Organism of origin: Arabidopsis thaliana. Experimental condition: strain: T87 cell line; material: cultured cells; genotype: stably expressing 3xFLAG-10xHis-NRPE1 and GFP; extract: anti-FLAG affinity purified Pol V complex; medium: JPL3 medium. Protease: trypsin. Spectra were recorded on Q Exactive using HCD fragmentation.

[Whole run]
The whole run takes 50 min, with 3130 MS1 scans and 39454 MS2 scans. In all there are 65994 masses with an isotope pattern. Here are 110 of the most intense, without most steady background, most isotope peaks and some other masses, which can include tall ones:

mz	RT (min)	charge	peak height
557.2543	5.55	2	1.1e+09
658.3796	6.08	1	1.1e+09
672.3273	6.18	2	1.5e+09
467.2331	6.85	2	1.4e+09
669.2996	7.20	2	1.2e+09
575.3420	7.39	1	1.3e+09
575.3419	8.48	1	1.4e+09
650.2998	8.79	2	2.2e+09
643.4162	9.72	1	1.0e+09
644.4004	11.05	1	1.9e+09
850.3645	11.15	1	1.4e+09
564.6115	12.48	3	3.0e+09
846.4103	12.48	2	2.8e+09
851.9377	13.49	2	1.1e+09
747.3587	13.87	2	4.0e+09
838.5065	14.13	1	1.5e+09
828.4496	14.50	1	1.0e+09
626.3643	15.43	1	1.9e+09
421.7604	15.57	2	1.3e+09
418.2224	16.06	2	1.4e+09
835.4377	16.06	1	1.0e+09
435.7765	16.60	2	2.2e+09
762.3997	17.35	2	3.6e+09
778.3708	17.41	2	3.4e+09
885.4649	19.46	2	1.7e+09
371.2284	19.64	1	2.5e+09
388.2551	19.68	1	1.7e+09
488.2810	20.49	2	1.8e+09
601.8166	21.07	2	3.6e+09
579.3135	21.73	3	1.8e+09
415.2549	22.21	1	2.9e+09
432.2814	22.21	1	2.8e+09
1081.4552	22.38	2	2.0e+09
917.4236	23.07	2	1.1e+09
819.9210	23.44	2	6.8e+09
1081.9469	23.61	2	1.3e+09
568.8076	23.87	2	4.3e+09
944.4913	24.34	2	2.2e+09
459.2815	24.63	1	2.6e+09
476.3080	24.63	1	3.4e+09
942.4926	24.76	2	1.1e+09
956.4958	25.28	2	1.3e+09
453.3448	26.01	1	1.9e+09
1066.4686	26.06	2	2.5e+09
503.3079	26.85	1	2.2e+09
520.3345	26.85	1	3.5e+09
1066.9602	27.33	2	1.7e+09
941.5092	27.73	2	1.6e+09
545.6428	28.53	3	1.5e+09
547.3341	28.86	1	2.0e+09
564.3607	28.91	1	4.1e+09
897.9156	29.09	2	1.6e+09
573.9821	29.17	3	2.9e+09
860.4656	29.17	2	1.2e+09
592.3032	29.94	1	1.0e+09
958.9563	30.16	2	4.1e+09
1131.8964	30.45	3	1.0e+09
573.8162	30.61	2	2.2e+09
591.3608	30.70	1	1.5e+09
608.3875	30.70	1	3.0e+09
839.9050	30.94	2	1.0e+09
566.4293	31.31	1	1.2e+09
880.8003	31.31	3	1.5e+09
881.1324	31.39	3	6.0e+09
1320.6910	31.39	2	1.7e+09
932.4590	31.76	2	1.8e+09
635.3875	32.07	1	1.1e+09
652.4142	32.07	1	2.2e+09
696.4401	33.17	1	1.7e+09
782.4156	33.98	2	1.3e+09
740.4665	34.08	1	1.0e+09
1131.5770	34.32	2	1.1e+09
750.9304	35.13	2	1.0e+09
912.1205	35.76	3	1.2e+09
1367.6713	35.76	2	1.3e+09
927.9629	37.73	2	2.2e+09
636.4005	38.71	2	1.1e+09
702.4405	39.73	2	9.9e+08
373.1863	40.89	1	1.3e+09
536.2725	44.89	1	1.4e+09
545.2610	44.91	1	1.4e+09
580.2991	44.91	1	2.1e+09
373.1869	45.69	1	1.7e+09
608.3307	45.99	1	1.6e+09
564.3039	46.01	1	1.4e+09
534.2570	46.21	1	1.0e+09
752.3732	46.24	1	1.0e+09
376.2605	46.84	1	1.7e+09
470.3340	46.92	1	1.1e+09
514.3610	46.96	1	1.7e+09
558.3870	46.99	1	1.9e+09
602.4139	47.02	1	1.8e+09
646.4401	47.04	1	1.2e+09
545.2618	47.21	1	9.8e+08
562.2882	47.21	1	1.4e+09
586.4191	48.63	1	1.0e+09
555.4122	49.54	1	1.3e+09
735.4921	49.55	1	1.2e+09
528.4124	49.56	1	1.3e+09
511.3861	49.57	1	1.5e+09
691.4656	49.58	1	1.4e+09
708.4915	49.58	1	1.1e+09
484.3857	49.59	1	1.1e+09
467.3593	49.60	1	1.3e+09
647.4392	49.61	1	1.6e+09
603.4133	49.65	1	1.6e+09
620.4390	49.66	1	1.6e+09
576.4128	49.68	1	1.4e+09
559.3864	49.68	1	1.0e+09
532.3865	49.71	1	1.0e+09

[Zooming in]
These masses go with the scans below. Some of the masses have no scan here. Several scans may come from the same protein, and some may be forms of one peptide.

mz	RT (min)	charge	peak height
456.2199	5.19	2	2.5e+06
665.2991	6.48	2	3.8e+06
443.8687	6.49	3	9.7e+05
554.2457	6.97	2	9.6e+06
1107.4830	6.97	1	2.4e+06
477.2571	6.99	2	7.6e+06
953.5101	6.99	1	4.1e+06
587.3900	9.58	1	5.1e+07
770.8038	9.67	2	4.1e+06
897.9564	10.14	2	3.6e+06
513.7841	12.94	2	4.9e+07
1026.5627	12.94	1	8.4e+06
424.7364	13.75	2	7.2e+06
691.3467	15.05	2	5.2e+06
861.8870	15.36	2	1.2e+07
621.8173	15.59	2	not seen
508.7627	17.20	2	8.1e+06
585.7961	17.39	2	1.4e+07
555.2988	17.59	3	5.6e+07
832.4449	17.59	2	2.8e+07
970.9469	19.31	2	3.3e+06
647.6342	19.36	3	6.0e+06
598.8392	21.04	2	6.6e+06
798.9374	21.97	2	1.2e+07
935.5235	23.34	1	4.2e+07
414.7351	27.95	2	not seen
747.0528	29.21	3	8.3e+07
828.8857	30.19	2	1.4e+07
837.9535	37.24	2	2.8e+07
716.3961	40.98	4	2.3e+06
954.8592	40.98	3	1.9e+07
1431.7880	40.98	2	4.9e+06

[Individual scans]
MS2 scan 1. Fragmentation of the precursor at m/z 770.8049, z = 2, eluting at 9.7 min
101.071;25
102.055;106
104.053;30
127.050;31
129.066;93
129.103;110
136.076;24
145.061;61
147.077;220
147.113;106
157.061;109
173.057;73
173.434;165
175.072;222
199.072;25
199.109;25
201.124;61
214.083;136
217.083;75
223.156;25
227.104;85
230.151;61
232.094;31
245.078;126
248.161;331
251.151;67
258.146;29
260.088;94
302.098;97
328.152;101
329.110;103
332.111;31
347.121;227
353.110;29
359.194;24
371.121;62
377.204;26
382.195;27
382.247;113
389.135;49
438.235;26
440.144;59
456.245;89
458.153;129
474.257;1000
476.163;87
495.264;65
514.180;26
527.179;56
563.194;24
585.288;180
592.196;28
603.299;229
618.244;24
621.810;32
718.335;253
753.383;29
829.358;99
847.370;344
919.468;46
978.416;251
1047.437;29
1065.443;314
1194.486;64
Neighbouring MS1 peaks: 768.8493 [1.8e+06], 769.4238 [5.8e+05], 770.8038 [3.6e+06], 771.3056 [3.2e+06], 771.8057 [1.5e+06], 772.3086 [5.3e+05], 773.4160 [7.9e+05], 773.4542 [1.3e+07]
Matched peaks: {"E immonium": 102.055, "M immonium": 104.053, "int SG-H2O": 127.050, "y1-H2O": 129.103, "int SG": 145.061, "a2": 147.077, "y1": 147.113, "b2-H2O": 157.061, "int GD": 173.057, "b2": 175.072, "int ES-H2O": 199.072, "int EP-CO": 199.109, "b3-H2O": 214.083, "int ES": 217.083, "int EP": 227.104, "y2-H2O": 230.151, "b3": 232.094, "int DE": 245.078, "y2": 248.161, "int SGD": 260.088, "int GDE": 302.098, "int PET": 328.152, "b4-H2O": 329.110, "int DES": 332.111, "b4": 347.121, "y3-H2O": 359.194, "y3": 377.204, "y4-H2O": 456.245, "b5-H2O": 458.153, "y4": 474.257, "b5": 476.163, "b6": 563.194, "y5-H2O": 585.288, "y5": 603.299, "y6": 718.335, "y7-H2O": 829.358, "y7": 847.370, "y8": 978.416, "y9-H2O": 1047.437, "y9": 1065.443, "y10": 1194.486}
Assignment: SSGDESMEDEPETK
How sure: 99%
Next best: n/a
From: SAP domain-containing protein (AXX17_At4g45060, A0A178V0X9)

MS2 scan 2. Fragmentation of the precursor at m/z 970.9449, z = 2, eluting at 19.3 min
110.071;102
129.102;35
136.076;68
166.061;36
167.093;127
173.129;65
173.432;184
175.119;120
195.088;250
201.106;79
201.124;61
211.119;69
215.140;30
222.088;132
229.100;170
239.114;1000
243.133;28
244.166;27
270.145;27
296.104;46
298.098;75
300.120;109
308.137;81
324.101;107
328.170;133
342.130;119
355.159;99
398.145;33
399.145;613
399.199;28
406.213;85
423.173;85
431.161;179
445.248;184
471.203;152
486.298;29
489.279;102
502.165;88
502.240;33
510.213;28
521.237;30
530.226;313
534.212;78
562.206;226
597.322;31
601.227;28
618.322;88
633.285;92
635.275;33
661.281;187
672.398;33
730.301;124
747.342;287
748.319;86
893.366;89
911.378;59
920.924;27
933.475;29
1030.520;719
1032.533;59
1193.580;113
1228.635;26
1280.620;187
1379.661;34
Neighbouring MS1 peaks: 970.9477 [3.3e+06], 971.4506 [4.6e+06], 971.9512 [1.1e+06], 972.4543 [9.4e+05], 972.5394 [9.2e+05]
Matched peaks: {"H immonium": 110.071, "Y immonium": 136.076, "y1": 175.119, "a2": 211.119, "b2": 239.114, "int HC[Carbamidomethyl]": 298.098, "int C[Carbamidomethyl]Y": 324.101, "b3": 399.145, "int C[Carbamidomethyl]YV": 423.173, "y5": 489.279, "a4": 534.212, "b4": 562.206, "y6": 618.322, "a5": 633.285, "b5": 661.281, "b6-H2O": 730.301, "b6": 748.319, "b7-H2O": 893.366, "b7": 911.378, "y9": 933.475, "y10": 1030.520, "y11": 1193.580, "y12": 1280.620, "y13": 1379.661}
Assignment: THC[Carbamidomethyl]YVSYPSVEEAAATR
How sure: 99%
Next best: n/a
From: SAP domain-containing protein (AXX17_At4g45060, A0A178V0X9)

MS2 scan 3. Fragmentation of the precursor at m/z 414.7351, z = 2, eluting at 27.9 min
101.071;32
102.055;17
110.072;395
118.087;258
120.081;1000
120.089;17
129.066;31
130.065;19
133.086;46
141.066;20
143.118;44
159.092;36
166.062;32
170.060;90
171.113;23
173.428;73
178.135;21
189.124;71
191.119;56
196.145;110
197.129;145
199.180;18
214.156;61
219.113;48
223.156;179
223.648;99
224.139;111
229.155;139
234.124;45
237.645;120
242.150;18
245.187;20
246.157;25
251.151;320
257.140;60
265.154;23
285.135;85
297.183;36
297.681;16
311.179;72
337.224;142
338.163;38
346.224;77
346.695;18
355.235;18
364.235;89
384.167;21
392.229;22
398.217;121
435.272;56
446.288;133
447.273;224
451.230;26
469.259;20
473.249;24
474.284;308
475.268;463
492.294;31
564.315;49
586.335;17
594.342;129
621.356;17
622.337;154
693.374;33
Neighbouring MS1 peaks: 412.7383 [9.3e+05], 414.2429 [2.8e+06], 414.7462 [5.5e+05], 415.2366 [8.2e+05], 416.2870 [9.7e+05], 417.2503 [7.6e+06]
Matched peaks: {"E immonium": 102.055, "H immonium": 110.072, "y1": 118.087, "F immonium": 120.081, "a2": 223.156, "b2": 251.151, "y2": 265.154, "b3-H2O": 346.224, "b3": 364.235, "b4": 435.272, "b5": 564.315, "b6-H2O": 693.374}
Assignment: HLIAEFV
How sure: 95%
Next best: n/a
From: SAP domain-containing protein (AXX17_At4g45060, A0A178V0X9)

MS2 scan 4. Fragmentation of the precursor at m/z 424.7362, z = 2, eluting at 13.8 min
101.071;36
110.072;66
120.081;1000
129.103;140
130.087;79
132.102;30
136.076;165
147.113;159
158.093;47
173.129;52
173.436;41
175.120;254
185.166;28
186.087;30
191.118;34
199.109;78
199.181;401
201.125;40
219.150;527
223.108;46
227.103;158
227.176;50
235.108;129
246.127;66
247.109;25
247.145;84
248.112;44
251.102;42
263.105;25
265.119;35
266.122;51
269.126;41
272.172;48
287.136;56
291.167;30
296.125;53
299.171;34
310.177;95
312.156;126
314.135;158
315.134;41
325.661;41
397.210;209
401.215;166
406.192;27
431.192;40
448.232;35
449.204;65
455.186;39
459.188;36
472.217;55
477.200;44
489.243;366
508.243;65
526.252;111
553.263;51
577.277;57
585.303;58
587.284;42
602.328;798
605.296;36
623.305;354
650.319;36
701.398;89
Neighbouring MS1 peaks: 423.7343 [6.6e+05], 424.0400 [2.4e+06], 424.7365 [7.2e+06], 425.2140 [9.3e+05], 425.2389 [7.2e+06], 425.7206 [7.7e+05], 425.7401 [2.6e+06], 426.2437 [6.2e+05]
Matched peaks: {"Q immonium": 101.071, "F immonium": 120.081, "y1-NH3": 158.093, "y1": 175.120, "int GQ": 186.087, "a2": 219.150, "b2": 247.145, "y2-NH3": 287.136, "int IGQ": 299.171, "int GQE": 315.134, "y4-NH3": 472.217, "y4": 489.243, "y5-NH3": 585.303, "y5": 602.328, "y6": 701.398}
Assignment: FVIGQER
How sure: 95%
Next best: n/a
From: CLP protease regulatory subunit CLPX1, mitochondrial (CLPX1, Q9FK07)

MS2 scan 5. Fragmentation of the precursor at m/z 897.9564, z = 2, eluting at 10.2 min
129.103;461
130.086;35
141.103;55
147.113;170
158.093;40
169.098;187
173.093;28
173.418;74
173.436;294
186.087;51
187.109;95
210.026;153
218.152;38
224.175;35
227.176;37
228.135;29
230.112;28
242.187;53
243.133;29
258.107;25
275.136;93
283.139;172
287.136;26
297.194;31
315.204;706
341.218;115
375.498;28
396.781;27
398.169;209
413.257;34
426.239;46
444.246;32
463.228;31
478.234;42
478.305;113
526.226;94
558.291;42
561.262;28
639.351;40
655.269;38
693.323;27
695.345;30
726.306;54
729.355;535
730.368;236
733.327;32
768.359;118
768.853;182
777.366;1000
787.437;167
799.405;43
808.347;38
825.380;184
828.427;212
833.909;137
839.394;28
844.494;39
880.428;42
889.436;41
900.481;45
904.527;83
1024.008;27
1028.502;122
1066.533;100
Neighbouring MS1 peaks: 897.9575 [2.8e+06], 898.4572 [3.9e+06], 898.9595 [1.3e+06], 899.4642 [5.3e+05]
Matched peaks: {"y1-H2O": 129.103, "y1-NH3": 130.086, "int PA-CO": 141.103, "y1": 147.113, "int AN-CO": 158.093, "int PA": 169.098, "int AN": 186.087, "y2": 218.152, "b2-H2O": 224.175, "int AVG": 228.135, "int QE-CO": 230.112, "b2": 242.187, "int QE": 258.107, "int PAN": 283.139, "y3-H2O": 297.194, "y3": 315.204, "int PAND": 398.169, "y4-H2O": 426.239, "y4": 444.246, "int PANDQ": 526.226, "y5": 558.291, "b6": 639.351, "int PANDQE": 655.269, "y13++": 693.323, "y7": 729.355, "y15-H2O++": 768.359, "y15-NH3++": 768.853, "y15++": 777.366, "y8": 828.427, "y16++": 833.909, "prec-NH3++": 889.436, "y10": 1028.502}
Assignment: KLPANDQEAVGNNEPAK
How sure: 99%
Next best: n/a
From: SAP domain-containing protein (AXX17_At4g45060, A0A178V0X9)

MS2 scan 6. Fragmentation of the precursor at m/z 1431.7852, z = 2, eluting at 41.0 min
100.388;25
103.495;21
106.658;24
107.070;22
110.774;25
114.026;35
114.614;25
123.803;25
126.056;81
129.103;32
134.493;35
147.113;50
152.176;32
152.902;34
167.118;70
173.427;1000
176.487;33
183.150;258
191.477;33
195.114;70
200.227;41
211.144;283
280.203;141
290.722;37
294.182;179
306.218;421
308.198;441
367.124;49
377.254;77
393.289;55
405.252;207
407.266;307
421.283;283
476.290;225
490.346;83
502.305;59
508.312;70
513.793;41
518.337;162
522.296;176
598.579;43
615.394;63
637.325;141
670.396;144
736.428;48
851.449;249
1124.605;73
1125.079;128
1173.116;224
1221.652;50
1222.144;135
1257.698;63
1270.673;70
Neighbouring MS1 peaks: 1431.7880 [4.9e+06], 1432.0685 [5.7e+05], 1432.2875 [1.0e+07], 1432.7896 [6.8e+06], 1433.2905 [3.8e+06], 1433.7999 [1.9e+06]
Matched peaks: {"y1-H2O": 129.103, "y1": 147.113, "int PP-CO": 167.118, "a2": 183.150, "int PP": 195.114, "b2": 211.144, "y2": 294.182, "b3-H2O": 306.218, "int PLP": 308.198, "a4": 393.289, "int PLPP": 405.252, "y3": 407.266, "b4": 421.283, "int PPPIA": 476.290, "int PLPPP": 502.305, "int PPIVT": 508.312, "b5": 518.337, "y4": 522.296, "b6": 615.394, "y5": 637.325, "y7": 851.449, "y20++": 1124.605, "y21++": 1173.116, "y22++": 1221.652, "y22++ 13C": 1222.144, "y11": 1257.698}
Assignment: LPLPPPPPIAPEEQEPPIVTLDDLFK
How sure: 90%
Next best: n/a
From: SAP domain-containing protein (AXX17_At4g45060, A0A178V0X9)

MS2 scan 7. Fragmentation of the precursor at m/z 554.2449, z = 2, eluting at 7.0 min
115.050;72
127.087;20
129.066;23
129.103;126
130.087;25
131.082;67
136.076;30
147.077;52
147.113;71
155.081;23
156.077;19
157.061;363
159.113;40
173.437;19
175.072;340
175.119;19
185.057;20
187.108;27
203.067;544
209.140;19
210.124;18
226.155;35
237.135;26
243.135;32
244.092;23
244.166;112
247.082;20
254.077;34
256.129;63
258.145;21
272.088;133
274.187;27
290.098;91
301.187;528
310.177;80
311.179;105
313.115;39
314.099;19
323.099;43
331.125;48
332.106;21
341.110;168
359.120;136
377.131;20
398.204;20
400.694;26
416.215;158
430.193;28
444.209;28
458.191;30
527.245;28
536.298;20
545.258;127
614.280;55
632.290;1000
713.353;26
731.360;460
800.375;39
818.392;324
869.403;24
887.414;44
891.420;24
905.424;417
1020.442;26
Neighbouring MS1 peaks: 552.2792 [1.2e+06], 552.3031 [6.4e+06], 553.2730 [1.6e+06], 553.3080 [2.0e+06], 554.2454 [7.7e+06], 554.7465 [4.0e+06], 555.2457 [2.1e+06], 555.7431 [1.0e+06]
Matched peaks: {"int GP-CO": 127.087, "y1-H2O": 129.103, "y1-NH3": 130.087, "y1": 147.113, "int GP": 155.081, "int SV-CO": 159.113, "a2": 175.072, "b2-H2O": 185.057, "int SV": 187.108, "b2": 203.067, "y2-H2O": 226.155, "y2": 244.166, "b3-H2O": 272.088, "b3": 290.098, "y3": 301.187, "b4-H2O": 359.120, "b4": 377.131, "y4-H2O": 398.204, "y8-H2O++": 400.694, "y4": 416.215, "y9-H2O++": 444.209, "b5-H2O": 458.191, "y5-H2O": 527.245, "y5": 545.258, "y6-H2O": 614.280, "y6": 632.290, "y7-H2O": 713.353, "y7": 731.360, "y8-H2O": 800.375, "y8": 818.392, "y9-H2O": 887.414, "y9": 905.424, "y10": 1020.442}
Assignment: SDSSVSEDGPK
How sure: 99%
Next best: n/a
From: SAP domain-containing protein (AXX17_At4g45060, A0A178V0X9)

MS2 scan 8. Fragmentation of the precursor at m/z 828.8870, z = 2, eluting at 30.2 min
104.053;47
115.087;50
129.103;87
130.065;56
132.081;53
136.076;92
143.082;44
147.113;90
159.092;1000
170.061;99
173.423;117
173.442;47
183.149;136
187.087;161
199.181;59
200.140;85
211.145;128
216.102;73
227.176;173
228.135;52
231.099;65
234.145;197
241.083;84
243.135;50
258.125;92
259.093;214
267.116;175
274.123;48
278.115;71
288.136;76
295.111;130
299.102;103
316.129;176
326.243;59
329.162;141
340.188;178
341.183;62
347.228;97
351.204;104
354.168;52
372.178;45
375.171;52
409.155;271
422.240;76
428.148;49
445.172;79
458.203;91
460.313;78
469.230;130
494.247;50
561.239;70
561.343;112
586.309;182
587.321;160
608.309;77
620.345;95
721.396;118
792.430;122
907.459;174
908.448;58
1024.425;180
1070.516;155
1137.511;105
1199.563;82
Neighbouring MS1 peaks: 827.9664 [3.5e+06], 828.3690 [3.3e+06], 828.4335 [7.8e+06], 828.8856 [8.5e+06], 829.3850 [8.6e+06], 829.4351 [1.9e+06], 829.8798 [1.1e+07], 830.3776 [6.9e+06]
Matched peaks: {"a2": 115.087, "y1-H2O": 129.103, "Y immonium": 136.076, "b2": 143.082, "y1": 147.113, "W immonium": 159.092, "y2": 234.145, "b3": 329.162, "y3": 347.228, "int TC[Carbamidomethyl]L": 375.171, "int WEE": 445.172, "b4": 458.203, "y4": 460.313, "y5": 620.345, "y6": 721.396, "y7": 792.430, "y8": 907.459, "y9": 1070.516, "y10": 1199.563}
Assignment: AAWEEYDATC[Carbamidomethyl]LISK
How sure: 99%
Next best: n/a
From: S-formylglutathione hydrolase (SFGH, Q8LAS8)

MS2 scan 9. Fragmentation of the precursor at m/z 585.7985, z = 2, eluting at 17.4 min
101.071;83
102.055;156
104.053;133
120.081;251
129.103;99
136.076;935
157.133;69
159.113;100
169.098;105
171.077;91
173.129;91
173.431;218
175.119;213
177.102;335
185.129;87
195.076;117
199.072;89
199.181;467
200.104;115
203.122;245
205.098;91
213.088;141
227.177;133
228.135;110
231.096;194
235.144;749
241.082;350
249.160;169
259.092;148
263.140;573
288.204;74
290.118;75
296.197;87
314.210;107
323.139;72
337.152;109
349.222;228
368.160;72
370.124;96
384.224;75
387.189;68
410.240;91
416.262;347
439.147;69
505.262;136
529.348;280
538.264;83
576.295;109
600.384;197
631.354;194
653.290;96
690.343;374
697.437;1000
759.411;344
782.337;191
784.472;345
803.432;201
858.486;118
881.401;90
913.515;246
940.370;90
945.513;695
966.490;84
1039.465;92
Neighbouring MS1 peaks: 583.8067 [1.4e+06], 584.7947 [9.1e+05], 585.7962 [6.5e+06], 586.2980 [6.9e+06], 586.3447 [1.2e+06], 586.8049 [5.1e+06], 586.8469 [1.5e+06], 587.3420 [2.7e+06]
Matched peaks: {"Q immonium": 101.071, "E immonium": 102.055, "F immonium": 120.081, "y1-H2O": 129.103, "Y immonium": 136.076, "a2": 177.102, "b2": 205.098, "b3": 368.160, "y3-NH3": 387.189, "y4": 505.262, "int FYLN": 538.264, "y5": 576.295, "y6": 690.343, "y7": 803.432, "y8": 966.490}
Assignment: GFYLNATQEK
How sure: 70%
Next best: none of these (30%)
From: S-formylglutathione hydrolase (SFGH, Q8LAS8), if the peptide is right

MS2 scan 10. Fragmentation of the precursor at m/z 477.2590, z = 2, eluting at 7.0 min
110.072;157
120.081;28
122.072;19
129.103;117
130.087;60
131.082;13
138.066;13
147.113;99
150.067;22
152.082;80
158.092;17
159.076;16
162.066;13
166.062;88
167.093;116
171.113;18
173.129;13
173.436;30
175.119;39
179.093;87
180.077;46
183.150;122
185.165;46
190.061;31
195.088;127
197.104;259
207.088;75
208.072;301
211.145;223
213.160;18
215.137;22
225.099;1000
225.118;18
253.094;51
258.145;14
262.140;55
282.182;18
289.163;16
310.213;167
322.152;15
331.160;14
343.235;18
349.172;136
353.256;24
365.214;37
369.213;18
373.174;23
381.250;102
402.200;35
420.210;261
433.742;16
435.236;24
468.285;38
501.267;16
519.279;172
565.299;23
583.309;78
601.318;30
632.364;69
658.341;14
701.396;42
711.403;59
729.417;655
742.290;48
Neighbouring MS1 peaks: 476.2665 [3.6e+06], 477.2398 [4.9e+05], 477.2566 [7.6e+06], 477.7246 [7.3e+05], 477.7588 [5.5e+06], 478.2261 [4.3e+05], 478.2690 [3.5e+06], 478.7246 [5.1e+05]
Matched peaks: {"H immonium": 110.072, "y1-H2O": 129.103, "y1-NH3": 130.087, "int AS-CO": 131.082, "y1": 147.113, "int AS": 159.076, "int VA": 171.113, "int PL-CO": 183.150, "int LV-CO": 185.165, "a2": 197.104, "b2-H2O": 207.088, "int PL": 211.145, "int LV": 213.160, "b2": 225.099, "int VAS": 258.145, "y2": 262.140, "int PLV": 310.213, "b3": 322.152, "y3-H2O": 331.160, "y3": 349.172, "y7++": 365.214, "int VASD": 373.174, "int PLVA": 381.250, "y4-H2O": 402.200, "y4": 420.210, "y8++": 433.742, "b4": 435.236, "int PLVAS": 468.285, "y5-H2O": 501.267, "y5": 519.279, "int PLVASD": 583.309, "y6": 632.364, "y7-H2O": 711.403, "y7": 729.417}
Assignment: SHPLVASDK
How sure: 99%
Next best: n/a
From: SAP domain-containing protein (AXX17_At4g45060, A0A178V0X9)

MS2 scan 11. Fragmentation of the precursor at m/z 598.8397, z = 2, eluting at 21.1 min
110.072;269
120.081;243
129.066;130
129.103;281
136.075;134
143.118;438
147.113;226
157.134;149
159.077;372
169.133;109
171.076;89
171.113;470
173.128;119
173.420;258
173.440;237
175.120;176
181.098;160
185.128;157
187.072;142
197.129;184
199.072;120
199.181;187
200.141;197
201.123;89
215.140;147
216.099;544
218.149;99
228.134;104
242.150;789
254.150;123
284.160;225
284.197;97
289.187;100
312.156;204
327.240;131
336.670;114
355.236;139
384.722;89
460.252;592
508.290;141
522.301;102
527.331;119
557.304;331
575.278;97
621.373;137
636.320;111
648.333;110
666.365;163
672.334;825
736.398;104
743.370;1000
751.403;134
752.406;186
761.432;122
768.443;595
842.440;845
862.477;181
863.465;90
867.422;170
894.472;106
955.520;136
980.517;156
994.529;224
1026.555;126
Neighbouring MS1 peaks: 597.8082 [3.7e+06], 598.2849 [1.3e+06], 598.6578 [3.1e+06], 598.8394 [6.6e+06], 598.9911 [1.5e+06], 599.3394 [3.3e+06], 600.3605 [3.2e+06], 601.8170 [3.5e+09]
Matched peaks: {"a2": 143.118, "b2": 171.113, "y1": 175.120, "b3": 242.150, "int ALV": 284.197, "a4": 327.240, "y6++": 336.670, "b4": 355.236, "y4": 460.252, "y5": 575.278, "y6": 672.334, "y7": 743.370, "y8": 842.440, "y9": 955.520, "y10": 1026.555}
Assignment: GIALVAPDTSPR
How sure: 99%
Next best: n/a
From: S-formylglutathione hydrolase (SFGH, Q8LAS8)

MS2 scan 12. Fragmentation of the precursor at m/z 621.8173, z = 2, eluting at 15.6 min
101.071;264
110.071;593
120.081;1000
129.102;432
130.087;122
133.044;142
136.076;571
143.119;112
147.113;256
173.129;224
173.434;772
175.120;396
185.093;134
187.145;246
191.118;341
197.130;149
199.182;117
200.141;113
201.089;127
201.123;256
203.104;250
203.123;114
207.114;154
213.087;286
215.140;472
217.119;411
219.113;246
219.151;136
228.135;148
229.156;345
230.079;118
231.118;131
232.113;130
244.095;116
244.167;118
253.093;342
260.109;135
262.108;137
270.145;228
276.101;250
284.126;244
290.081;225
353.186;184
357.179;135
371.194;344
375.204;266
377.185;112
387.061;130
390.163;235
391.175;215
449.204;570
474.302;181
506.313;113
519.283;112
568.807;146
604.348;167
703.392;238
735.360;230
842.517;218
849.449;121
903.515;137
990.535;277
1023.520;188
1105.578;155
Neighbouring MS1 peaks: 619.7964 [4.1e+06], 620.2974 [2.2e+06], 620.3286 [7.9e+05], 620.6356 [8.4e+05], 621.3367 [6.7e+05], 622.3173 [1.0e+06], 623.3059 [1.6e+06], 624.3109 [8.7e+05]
Matched peaks: {"H immonium": 110.071, "F immonium": 120.081, "y1": 175.120, "b2": 253.093, "int IGFG": 375.204, "y7": 703.392, "y9": 903.515, "y10": 990.535, "y11": 1105.578}
Assignment: HDSSIGFGAPVR
How sure: 90%
Next best: n/a
From: CLP protease regulatory subunit CLPX1, mitochondrial (CLPX1, Q9FK07)

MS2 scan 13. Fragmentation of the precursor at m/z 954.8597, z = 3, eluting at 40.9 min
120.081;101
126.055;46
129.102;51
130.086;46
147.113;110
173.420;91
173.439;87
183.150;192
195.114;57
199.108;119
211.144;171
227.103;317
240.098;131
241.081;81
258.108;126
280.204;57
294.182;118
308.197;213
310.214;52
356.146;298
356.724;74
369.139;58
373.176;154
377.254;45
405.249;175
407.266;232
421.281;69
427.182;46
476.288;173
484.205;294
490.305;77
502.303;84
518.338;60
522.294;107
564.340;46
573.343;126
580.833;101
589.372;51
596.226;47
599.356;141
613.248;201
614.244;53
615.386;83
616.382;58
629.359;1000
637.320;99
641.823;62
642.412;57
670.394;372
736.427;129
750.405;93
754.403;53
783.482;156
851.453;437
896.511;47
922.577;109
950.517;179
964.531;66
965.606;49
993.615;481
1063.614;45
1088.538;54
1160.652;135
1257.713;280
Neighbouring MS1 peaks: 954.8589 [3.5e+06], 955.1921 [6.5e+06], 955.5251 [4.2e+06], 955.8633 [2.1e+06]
Same neutral mass as scan 6, in a different charge state and at about the same time. Recurring here: scan 6's b6, y1, y2, y3, y4, y5, y7 and y11.
Matched peaks: {"F immonium": 120.081, "y1-H2O": 129.102, "y1-NH3": 130.086, "y1": 147.113, "a2": 183.150, "int PP": 195.114, "int PE-CO": 199.108, "b2": 211.144, "int PE": 227.103, "int EQ-H2O": 240.098, "int EQ": 258.108, "y2": 294.182, "int PLP": 308.197, "int PIV": 310.214, "int PEE": 356.146, "int PLPP": 405.249, "y3": 407.266, "b4": 421.281, "int APEE": 427.182, "int PPPIA": 476.288, "int PEEQ": 484.205, "int PLPPP": 502.303, "b5": 518.338, "y4": 522.294, "int PPPPIA": 573.343, "y10++": 580.833, "int PLPPPP": 599.356, "int PEEQE": 613.248, "b6": 615.386, "y11++": 629.359, "y5": 637.320, "y6": 750.405, "y7": 851.453, "b9": 922.577, "y8": 950.517, "b10": 993.615, "y9": 1063.614, "y10": 1160.652, "y11": 1257.713}
Assignment: LPLPPPPPIAPEEQEPPIVTLDDLFK
How sure: 99%
Next best: n/a
From: SAP domain-containing protein (AXX17_At4g45060, A0A178V0X9)

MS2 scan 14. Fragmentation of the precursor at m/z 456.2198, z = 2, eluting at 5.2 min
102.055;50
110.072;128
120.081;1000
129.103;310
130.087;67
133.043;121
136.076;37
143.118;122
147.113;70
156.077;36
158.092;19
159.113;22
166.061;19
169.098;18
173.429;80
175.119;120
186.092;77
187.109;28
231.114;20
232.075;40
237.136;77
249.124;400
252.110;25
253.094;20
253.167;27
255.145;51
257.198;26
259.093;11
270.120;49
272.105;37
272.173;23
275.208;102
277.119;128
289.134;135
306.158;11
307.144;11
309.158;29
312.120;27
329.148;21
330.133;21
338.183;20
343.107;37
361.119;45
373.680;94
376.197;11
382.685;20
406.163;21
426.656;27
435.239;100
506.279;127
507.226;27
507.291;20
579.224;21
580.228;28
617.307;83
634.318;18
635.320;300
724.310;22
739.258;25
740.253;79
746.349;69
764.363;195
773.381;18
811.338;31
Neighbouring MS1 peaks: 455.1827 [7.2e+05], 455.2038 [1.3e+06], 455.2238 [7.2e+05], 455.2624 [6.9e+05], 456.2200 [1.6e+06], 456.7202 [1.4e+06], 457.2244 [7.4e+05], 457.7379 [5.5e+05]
Matched peaks: {"E immonium": 102.055, "F immonium": 120.081, "y1-H2O": 129.103, "y1-NH3": 130.087, "C(cam) immonium": 133.043, "y1": 147.113, "int AC[Carbamidomethyl]": 232.075, "a2": 249.124, "y2-H2O": 257.198, "int EE": 259.093, "y2": 275.208, "b2": 277.119, "int C[Carbamidomethyl]K": 289.134, "y5-H2O++": 309.158, "int EAC[Carbamidomethyl]-H2O": 343.107, "int EAC[Carbamidomethyl]": 361.119, "y6-H2O++": 373.680, "y6++": 382.685, "b3": 406.163, "y3": 435.239, "y4": 506.279, "y5-H2O": 617.307, "y5": 635.320, "y6-H2O": 746.349, "y6": 764.363}
Assignment: FEEAC[Carbamidomethyl]KK
How sure: 99%
Next best: n/a
From: S-formylglutathione hydrolase (SFGH, Q8LAS8)

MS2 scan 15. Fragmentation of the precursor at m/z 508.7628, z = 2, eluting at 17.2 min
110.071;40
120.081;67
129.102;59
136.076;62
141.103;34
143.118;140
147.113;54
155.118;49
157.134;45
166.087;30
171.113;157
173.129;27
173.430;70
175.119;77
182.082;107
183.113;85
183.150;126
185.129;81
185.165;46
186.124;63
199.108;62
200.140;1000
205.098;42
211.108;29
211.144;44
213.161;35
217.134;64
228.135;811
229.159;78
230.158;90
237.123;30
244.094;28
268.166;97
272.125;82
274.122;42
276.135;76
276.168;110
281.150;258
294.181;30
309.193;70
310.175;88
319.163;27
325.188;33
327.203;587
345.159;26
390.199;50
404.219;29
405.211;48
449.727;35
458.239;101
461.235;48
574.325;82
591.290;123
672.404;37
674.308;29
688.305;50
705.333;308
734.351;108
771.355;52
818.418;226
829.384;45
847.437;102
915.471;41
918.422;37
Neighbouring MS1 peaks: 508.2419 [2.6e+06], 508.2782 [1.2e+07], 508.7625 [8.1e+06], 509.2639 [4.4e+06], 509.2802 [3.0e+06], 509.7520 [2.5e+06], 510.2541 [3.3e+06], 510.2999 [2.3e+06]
Matched peaks: {"a2": 171.113, "y1": 175.119, "b2": 199.108, "y2": 276.168, "b3-H2O": 294.181, "int PLN": 325.188, "y3": 405.211, "y7-NH3++": 449.727, "y7++": 458.239, "y4": 591.290, "y5-NH3": 688.305, "y5": 705.333, "y6": 818.418, "y7": 915.471}
Assignment: TPLNWETR
How sure: 99%
Next best: n/a
From: Probable inactive receptor kinase At3g02880 (At3g02880, Q9M8T0)

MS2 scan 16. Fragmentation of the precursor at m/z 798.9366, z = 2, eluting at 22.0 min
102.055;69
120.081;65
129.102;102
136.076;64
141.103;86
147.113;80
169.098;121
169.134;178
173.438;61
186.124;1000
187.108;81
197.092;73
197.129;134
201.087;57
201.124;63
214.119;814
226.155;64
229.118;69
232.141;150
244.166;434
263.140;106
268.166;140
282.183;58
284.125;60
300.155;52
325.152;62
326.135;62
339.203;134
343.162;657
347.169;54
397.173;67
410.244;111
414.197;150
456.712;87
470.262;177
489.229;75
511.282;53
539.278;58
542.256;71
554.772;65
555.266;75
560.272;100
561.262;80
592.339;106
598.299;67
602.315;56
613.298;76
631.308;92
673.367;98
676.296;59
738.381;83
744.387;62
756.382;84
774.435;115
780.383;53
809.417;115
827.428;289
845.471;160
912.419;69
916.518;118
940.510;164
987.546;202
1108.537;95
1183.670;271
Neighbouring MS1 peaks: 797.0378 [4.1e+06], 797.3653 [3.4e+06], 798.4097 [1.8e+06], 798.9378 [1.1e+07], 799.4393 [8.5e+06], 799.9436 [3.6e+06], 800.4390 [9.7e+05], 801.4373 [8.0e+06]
Matched peaks: {"E immonium": 102.055, "y1-H2O": 129.102, "int AP-CO": 141.103, "y1": 147.113, "int AP": 169.098, "int PV-CO": 169.134, "a2": 186.124, "b2-NH3": 197.092, "int PV": 197.129, "int EA": 201.087, "int VE-CO": 201.124, "b2": 214.119, "y2-H2O": 226.155, "int VE": 229.118, "y2": 244.166, "int APV": 268.166, "int AIP": 282.183, "int VEA": 300.155, "b3-H2O": 325.152, "b3-NH3": 326.135, "int APVA": 339.203, "b3": 343.162, "b4-NH3": 397.173, "int PVAAA": 410.244, "b4": 414.197, "y13++": 592.339, "y8": 774.435, "y9": 845.471, "y10": 916.518, "y11": 987.546, "y13": 1183.670}
Assignment: NVEAPVAAATSSAAIPK
How sure: 99%
Next best: n/a
From: Probable inactive receptor kinase At3g02880 (At3g02880, Q9M8T0)

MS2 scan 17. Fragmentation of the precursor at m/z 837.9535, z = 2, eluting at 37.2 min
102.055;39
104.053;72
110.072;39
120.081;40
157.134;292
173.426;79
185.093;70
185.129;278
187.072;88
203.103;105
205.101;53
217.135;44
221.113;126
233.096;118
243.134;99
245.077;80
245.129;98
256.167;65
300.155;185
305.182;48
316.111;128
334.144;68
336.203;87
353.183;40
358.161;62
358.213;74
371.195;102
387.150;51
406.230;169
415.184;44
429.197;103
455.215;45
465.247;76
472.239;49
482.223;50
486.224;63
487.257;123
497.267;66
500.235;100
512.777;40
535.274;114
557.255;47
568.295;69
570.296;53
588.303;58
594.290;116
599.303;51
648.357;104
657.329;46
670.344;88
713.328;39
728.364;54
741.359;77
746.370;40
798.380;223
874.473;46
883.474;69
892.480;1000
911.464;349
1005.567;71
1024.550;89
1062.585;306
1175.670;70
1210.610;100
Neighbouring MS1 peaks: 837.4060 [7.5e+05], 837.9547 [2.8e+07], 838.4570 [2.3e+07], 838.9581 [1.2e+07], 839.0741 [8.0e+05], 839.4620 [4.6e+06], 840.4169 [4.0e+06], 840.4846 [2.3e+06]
Matched peaks: {"E immonium": 102.055, "F immonium": 120.081, "a2": 157.134, "b2": 185.129, "int AD": 187.072, "int PF-CO": 217.135, "int EL": 243.134, "int DE": 245.077, "int PF": 245.129, "b3": 256.167, "int LAD": 300.155, "y3": 305.182, "b4-H2O": 353.183, "int DEL": 358.161, "int IPF": 358.213, "b4": 371.195, "y4": 406.230, "int DELG": 415.184, "int LADE": 429.197, "a5": 472.239, "b5-H2O": 482.223, "int PFLE": 487.257, "b5": 500.235, "y5": 535.274, "int PFLET": 588.303, "y6": 648.357, "b7": 670.344, "y8-H2O": 874.473, "y8": 892.480, "y9": 1005.567, "y10": 1062.585, "y11": 1175.670}
Assignment: ALADELGIPFLETSAK
How sure: 99%
Next best: n/a
From: Ras-related protein RABD1 (RABD1, Q9ZRE2)

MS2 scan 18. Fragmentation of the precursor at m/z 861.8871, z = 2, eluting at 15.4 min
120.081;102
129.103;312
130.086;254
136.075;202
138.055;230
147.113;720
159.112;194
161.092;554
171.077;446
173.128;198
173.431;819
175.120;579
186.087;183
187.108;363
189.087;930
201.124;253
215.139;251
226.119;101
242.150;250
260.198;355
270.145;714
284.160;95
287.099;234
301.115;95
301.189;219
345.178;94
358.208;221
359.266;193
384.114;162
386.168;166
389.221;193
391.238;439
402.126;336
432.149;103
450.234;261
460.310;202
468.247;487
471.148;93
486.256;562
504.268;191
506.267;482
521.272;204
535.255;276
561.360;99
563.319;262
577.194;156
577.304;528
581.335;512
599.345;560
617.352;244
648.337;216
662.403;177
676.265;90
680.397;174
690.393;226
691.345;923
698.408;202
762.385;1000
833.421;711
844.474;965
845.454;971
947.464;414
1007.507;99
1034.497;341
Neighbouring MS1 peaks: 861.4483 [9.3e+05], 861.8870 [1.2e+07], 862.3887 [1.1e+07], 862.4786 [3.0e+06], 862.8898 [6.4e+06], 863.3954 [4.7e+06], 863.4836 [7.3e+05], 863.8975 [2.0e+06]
Matched peaks: {"y1-H2O": 129.103, "y1-NH3": 130.086, "y1": 147.113, "int SV-CO": 159.112, "a2": 161.092, "b2-H2O": 171.077, "int NA": 186.087, "int SV": 187.108, "b2": 189.087, "y2": 260.198, "b3-H2O": 270.145, "int GGGD": 287.099, "int NAD": 301.115, "b4": 345.178, "y3": 391.238, "y4": 506.267, "y5": 577.304, "y6": 691.345, "y7": 762.385, "y8": 833.421, "y9": 947.464, "y10": 1034.497}
Assignment: TSVGGGDDSNAANADMIK
How sure: 99%
Next best: n/a
From: SAP domain-containing protein (AXX17_At4g45060, A0A178V0X9)

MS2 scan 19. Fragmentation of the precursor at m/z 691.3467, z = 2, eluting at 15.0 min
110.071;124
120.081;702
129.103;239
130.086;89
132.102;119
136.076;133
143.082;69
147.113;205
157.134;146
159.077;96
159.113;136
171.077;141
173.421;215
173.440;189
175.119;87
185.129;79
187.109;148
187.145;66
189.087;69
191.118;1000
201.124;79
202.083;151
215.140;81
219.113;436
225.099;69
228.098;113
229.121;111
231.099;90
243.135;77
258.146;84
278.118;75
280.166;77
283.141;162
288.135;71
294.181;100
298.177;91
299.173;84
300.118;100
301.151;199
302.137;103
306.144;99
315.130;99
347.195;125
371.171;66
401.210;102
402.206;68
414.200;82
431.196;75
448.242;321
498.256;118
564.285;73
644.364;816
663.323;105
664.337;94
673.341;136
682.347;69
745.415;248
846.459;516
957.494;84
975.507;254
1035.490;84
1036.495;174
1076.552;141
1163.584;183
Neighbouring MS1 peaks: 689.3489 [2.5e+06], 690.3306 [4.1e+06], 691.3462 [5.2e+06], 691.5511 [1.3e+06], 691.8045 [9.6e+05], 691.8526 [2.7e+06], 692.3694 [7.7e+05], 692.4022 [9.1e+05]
Matched peaks: {"F immonium": 120.081, "y1-H2O": 129.103, "y1-NH3": 130.086, "y1": 147.113, "int ST-H2O": 171.077, "int ST": 189.087, "a2": 191.118, "int VT": 201.124, "b2": 219.113, "int TE": 231.099, "y2-H2O": 258.146, "int TPV-H2O": 280.166, "b3-H2O": 288.135, "int TPV": 298.177, "int TAE": 302.137, "b3": 306.144, "y3": 347.195, "y4": 448.242, "int PVTAE": 498.256, "y6": 644.364, "prec-H2O++": 682.347, "y7": 745.415, "y8": 846.459, "y9-H2O": 957.494, "y9": 975.507, "y10": 1076.552, "y11": 1163.584}
Assignment: AFSTETTPVTAEK
How sure: 99%
Next best: n/a
From: SAP domain-containing protein (AXX17_At4g45060, A0A178V0X9)

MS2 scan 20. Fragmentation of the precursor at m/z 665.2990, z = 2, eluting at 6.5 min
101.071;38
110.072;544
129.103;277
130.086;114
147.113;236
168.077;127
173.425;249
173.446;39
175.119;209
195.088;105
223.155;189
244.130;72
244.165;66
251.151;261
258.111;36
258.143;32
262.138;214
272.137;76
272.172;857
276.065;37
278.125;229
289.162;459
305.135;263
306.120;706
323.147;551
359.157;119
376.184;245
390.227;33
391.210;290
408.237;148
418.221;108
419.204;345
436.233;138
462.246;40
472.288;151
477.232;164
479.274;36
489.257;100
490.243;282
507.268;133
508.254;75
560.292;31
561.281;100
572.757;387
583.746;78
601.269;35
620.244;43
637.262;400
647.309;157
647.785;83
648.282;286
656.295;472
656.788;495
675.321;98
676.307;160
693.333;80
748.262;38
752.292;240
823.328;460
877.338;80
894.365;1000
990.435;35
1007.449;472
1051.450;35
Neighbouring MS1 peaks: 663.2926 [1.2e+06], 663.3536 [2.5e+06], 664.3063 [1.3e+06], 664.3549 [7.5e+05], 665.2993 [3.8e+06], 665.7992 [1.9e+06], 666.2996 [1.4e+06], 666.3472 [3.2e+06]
Matched peaks: {"a1": 101.071, "H immonium": 110.072, "y1-H2O": 129.103, "y1-NH3": 130.086, "y1": 147.113, "b2-H2O": 168.077, "int GH": 195.088, "int HL-CO": 223.155, "y2-H2O": 244.130, "int HL": 251.151, "int AAD": 258.111, "y2": 262.138, "int DC[Carbamidomethyl]": 276.065, "b3-H2O": 305.135, "b3-NH3": 306.120, "b3": 323.147, "y3-NH3": 359.157, "y3": 376.184, "a4": 408.237, "b4-H2O": 418.221, "b4-NH3": 419.204, "b4": 436.233, "y4": 477.232, "a5": 479.274, "b5-H2O": 489.257, "b5-NH3": 490.243, "b5": 507.268, "b6-H2O": 560.292, "b6-NH3": 561.281, "y10++": 572.757, "y11++": 601.269, "y5": 637.262, "prec-H2O++": 656.295, "prec-NH3++": 656.788, "b7-H2O": 675.321, "b7-NH3": 676.307, "b7": 693.333, "y6": 752.292, "y7": 823.328, "y8-NH3": 877.338, "y8": 894.365, "y9": 1007.449}
Assignment: QGHLAADC[Carbamidomethyl]TNDK
How sure: 99%
Next best: n/a
From: F10A5.22 (Q9LQZ9)

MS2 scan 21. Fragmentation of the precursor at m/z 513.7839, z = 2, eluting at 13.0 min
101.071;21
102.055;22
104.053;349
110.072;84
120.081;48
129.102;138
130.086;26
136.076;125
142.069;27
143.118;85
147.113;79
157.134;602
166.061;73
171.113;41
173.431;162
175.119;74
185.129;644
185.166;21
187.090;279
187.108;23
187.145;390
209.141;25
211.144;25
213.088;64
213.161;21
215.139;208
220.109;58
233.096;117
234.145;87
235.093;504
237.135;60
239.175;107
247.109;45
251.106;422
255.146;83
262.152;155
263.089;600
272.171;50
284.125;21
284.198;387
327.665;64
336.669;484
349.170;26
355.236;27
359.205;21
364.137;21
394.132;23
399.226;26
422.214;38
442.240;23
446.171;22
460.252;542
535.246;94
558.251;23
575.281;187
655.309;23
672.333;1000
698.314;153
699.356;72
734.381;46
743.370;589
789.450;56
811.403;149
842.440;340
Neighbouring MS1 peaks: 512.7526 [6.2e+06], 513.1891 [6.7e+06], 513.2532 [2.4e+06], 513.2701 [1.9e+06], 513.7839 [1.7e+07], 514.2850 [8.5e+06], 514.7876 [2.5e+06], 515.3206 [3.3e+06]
Compared with scan 11, this peptide measures about 170.11 Da lighter. Shared peaks include that scan's y1, y4, y5, y6, y6++, y7 and y8. Shifted by that mass: that scan's b4 to 185.129 (b2 here).
Matched peaks: {"int VA-CO": 143.118, "a2": 157.134, "int VA": 171.113, "y1": 175.119, "b2": 185.129, "int LV-CO": 185.166, "int PD": 213.088, "int LV": 213.161, "y2-NH3": 255.146, "y2": 272.171, "int APD": 284.125, "b3": 284.198, "y6-H2O++": 327.665, "y6++": 336.669, "b4": 355.236, "y3": 359.205, "y4-H2O": 442.240, "y4": 460.252, "y5-NH3": 558.251, "y5": 575.281, "y6-NH3": 655.309, "y6": 672.333, "y7": 743.370, "y8": 842.440}
Assignment: ALVAPDTSPR
How sure: 99%
Next best: n/a
From: S-formylglutathione hydrolase (SFGH, Q8LAS8)

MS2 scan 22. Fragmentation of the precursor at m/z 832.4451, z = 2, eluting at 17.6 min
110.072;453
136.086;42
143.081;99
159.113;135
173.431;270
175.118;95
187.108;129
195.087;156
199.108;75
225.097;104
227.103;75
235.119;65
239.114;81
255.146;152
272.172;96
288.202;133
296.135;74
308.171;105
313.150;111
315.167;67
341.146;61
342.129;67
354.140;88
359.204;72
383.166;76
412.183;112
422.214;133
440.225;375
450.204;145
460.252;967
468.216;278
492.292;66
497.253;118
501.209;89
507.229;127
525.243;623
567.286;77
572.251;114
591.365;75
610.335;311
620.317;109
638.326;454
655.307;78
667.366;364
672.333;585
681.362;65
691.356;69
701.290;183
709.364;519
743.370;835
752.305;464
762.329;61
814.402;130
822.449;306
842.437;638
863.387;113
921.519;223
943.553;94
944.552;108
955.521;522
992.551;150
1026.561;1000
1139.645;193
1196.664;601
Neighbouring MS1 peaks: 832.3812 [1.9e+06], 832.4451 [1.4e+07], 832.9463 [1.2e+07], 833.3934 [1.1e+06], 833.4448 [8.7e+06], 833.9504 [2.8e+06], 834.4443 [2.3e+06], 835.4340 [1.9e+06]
Relative to scan 11, this peptide measures about 467.21 Da heavier. Recurring here: that scan's y1, y4, y6, y7, y8, y9 and y10. Moved by the same mass: that scan's b2 to 638.326 (b7 here), b3 to 709.364 (b8 here), b4 to 822.449 (b9 here).
Matched peaks: {"H immonium": 110.072, "b2": 143.081, "y1": 175.118, "int HG": 195.087, "int TH": 239.114, "y2-NH3": 255.146, "y2": 272.172, "int THG": 296.135, "int HGI": 308.171, "b4-H2O": 313.150, "y3": 359.204, "int STHG": 383.166, "a5": 440.225, "y4": 460.252, "b5": 468.216, "b6-H2O": 507.229, "b6": 525.243, "a7": 610.335, "b7-H2O": 620.317, "b7": 638.326, "y6-NH3": 655.307, "y13++": 667.366, "y6": 672.333, "b8-H2O": 691.356, "b8": 709.364, "y7": 743.370, "b9": 822.449, "y8": 842.437, "b10": 921.519, "y9": 955.521, "b11": 992.551, "y10": 1026.561, "y11": 1139.645, "y12": 1196.664}
Assignment: AASTHGIALVAPDTSPR
How sure: 99%
Next best: n/a
From: S-formylglutathione hydrolase (SFGH, Q8LAS8)

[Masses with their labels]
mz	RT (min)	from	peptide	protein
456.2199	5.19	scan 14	FEEAC[Carbamidomethyl]KK	SFGH
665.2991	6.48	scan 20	QGHLAADC[Carbamidomethyl]TNDK	F10A5.22 (Q9LQZ9)
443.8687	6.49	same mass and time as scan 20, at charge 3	QGHLAADC[Carbamidomethyl]TNDK	F10A5.22 (Q9LQZ9)
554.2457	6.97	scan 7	SDSSVSEDGPK	SAP domain-containing protein (A0A178V0X9)
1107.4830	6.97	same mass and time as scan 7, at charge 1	SDSSVSEDGPK	SAP domain-containing protein (A0A178V0X9)
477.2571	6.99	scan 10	SHPLVASDK	SAP domain-containing protein (A0A178V0X9)
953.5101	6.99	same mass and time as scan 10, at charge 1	SHPLVASDK	SAP domain-containing protein (A0A178V0X9)
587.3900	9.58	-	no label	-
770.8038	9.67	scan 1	SSGDESMEDEPETK	SAP domain-containing protein (A0A178V0X9)
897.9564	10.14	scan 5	KLPANDQEAVGNNEPAK	SAP domain-containing protein (A0A178V0X9)
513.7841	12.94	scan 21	ALVAPDTSPR	SFGH
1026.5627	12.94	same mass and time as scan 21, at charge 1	ALVAPDTSPR	SFGH
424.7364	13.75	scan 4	FVIGQER	CLPX1
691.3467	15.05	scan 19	AFSTETTPVTAEK	SAP domain-containing protein (A0A178V0X9)
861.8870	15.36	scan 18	TSVGGGDDSNAANADMIK	SAP domain-containing protein (A0A178V0X9)
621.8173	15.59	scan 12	HDSSIGFGAPVR	CLPX1
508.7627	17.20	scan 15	TPLNWETR	At3g02880
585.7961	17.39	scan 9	GFYLNATQEK (uncertain)	SFGH, if the peptide is right
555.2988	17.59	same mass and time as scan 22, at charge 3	AASTHGIALVAPDTSPR	SFGH
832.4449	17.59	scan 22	AASTHGIALVAPDTSPR	SFGH
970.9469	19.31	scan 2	THC[Carbamidomethyl]YVSYPSVEEAAATR	SAP domain-containing protein (A0A178V0X9)
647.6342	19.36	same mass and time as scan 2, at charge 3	THC[Carbamidomethyl]YVSYPSVEEAAATR	SAP domain-containing protein (A0A178V0X9)
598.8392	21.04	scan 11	GIALVAPDTSPR	SFGH
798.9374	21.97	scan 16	NVEAPVAAATSSAAIPK	At3g02880
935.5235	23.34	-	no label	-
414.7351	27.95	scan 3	HLIAEFV	SAP domain-containing protein (A0A178V0X9)
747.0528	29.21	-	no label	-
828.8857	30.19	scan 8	AAWEEYDATC[Carbamidomethyl]LISK	SFGH
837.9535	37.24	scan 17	ALADELGIPFLETSAK	RABD1
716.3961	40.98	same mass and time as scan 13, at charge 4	LPLPPPPPIAPEEQEPPIVTLDDLFK	SAP domain-containing protein (A0A178V0X9)
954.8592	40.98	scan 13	LPLPPPPPIAPEEQEPPIVTLDDLFK	SAP domain-containing protein (A0A178V0X9)
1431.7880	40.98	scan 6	LPLPPPPPIAPEEQEPPIVTLDDLFK	SAP domain-containing protein (A0A178V0X9)

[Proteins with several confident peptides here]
- Scans 1, 2, 3, 5, 6, 7, 10, 13, 18 and 19: 9 peptides of SAP domain-containing protein (AXX17_At4g45060, A0A178V0X9). These scans cover residues 95-107, 284-301, 319-332, 370-378, 380-396, 434-444, 493-509, 524-530 and 582-607 of its 635 residues.
- Scans 4 and 12: 2 peptides of CLP protease regulatory subunit CLPX1, mitochondrial (CLPX1, Q9FK07). These scans cover residues 171-177 and 374-385 of its 579 residues.
- Scans 8, 11, 14, 21 and 22: 5 peptides of S-formylglutathione hydrolase (SFGH, Q8LAS8). These scans cover residues 73-89, 200-213 and 241-247 of its 284 residues. Scan 9 may belong here too.
- Scans 15 and 16: 2 peptides of Probable inactive receptor kinase At3g02880 (At3g02880, Q9M8T0). These scans cover residues 289-305 and 438-445 of its 627 residues.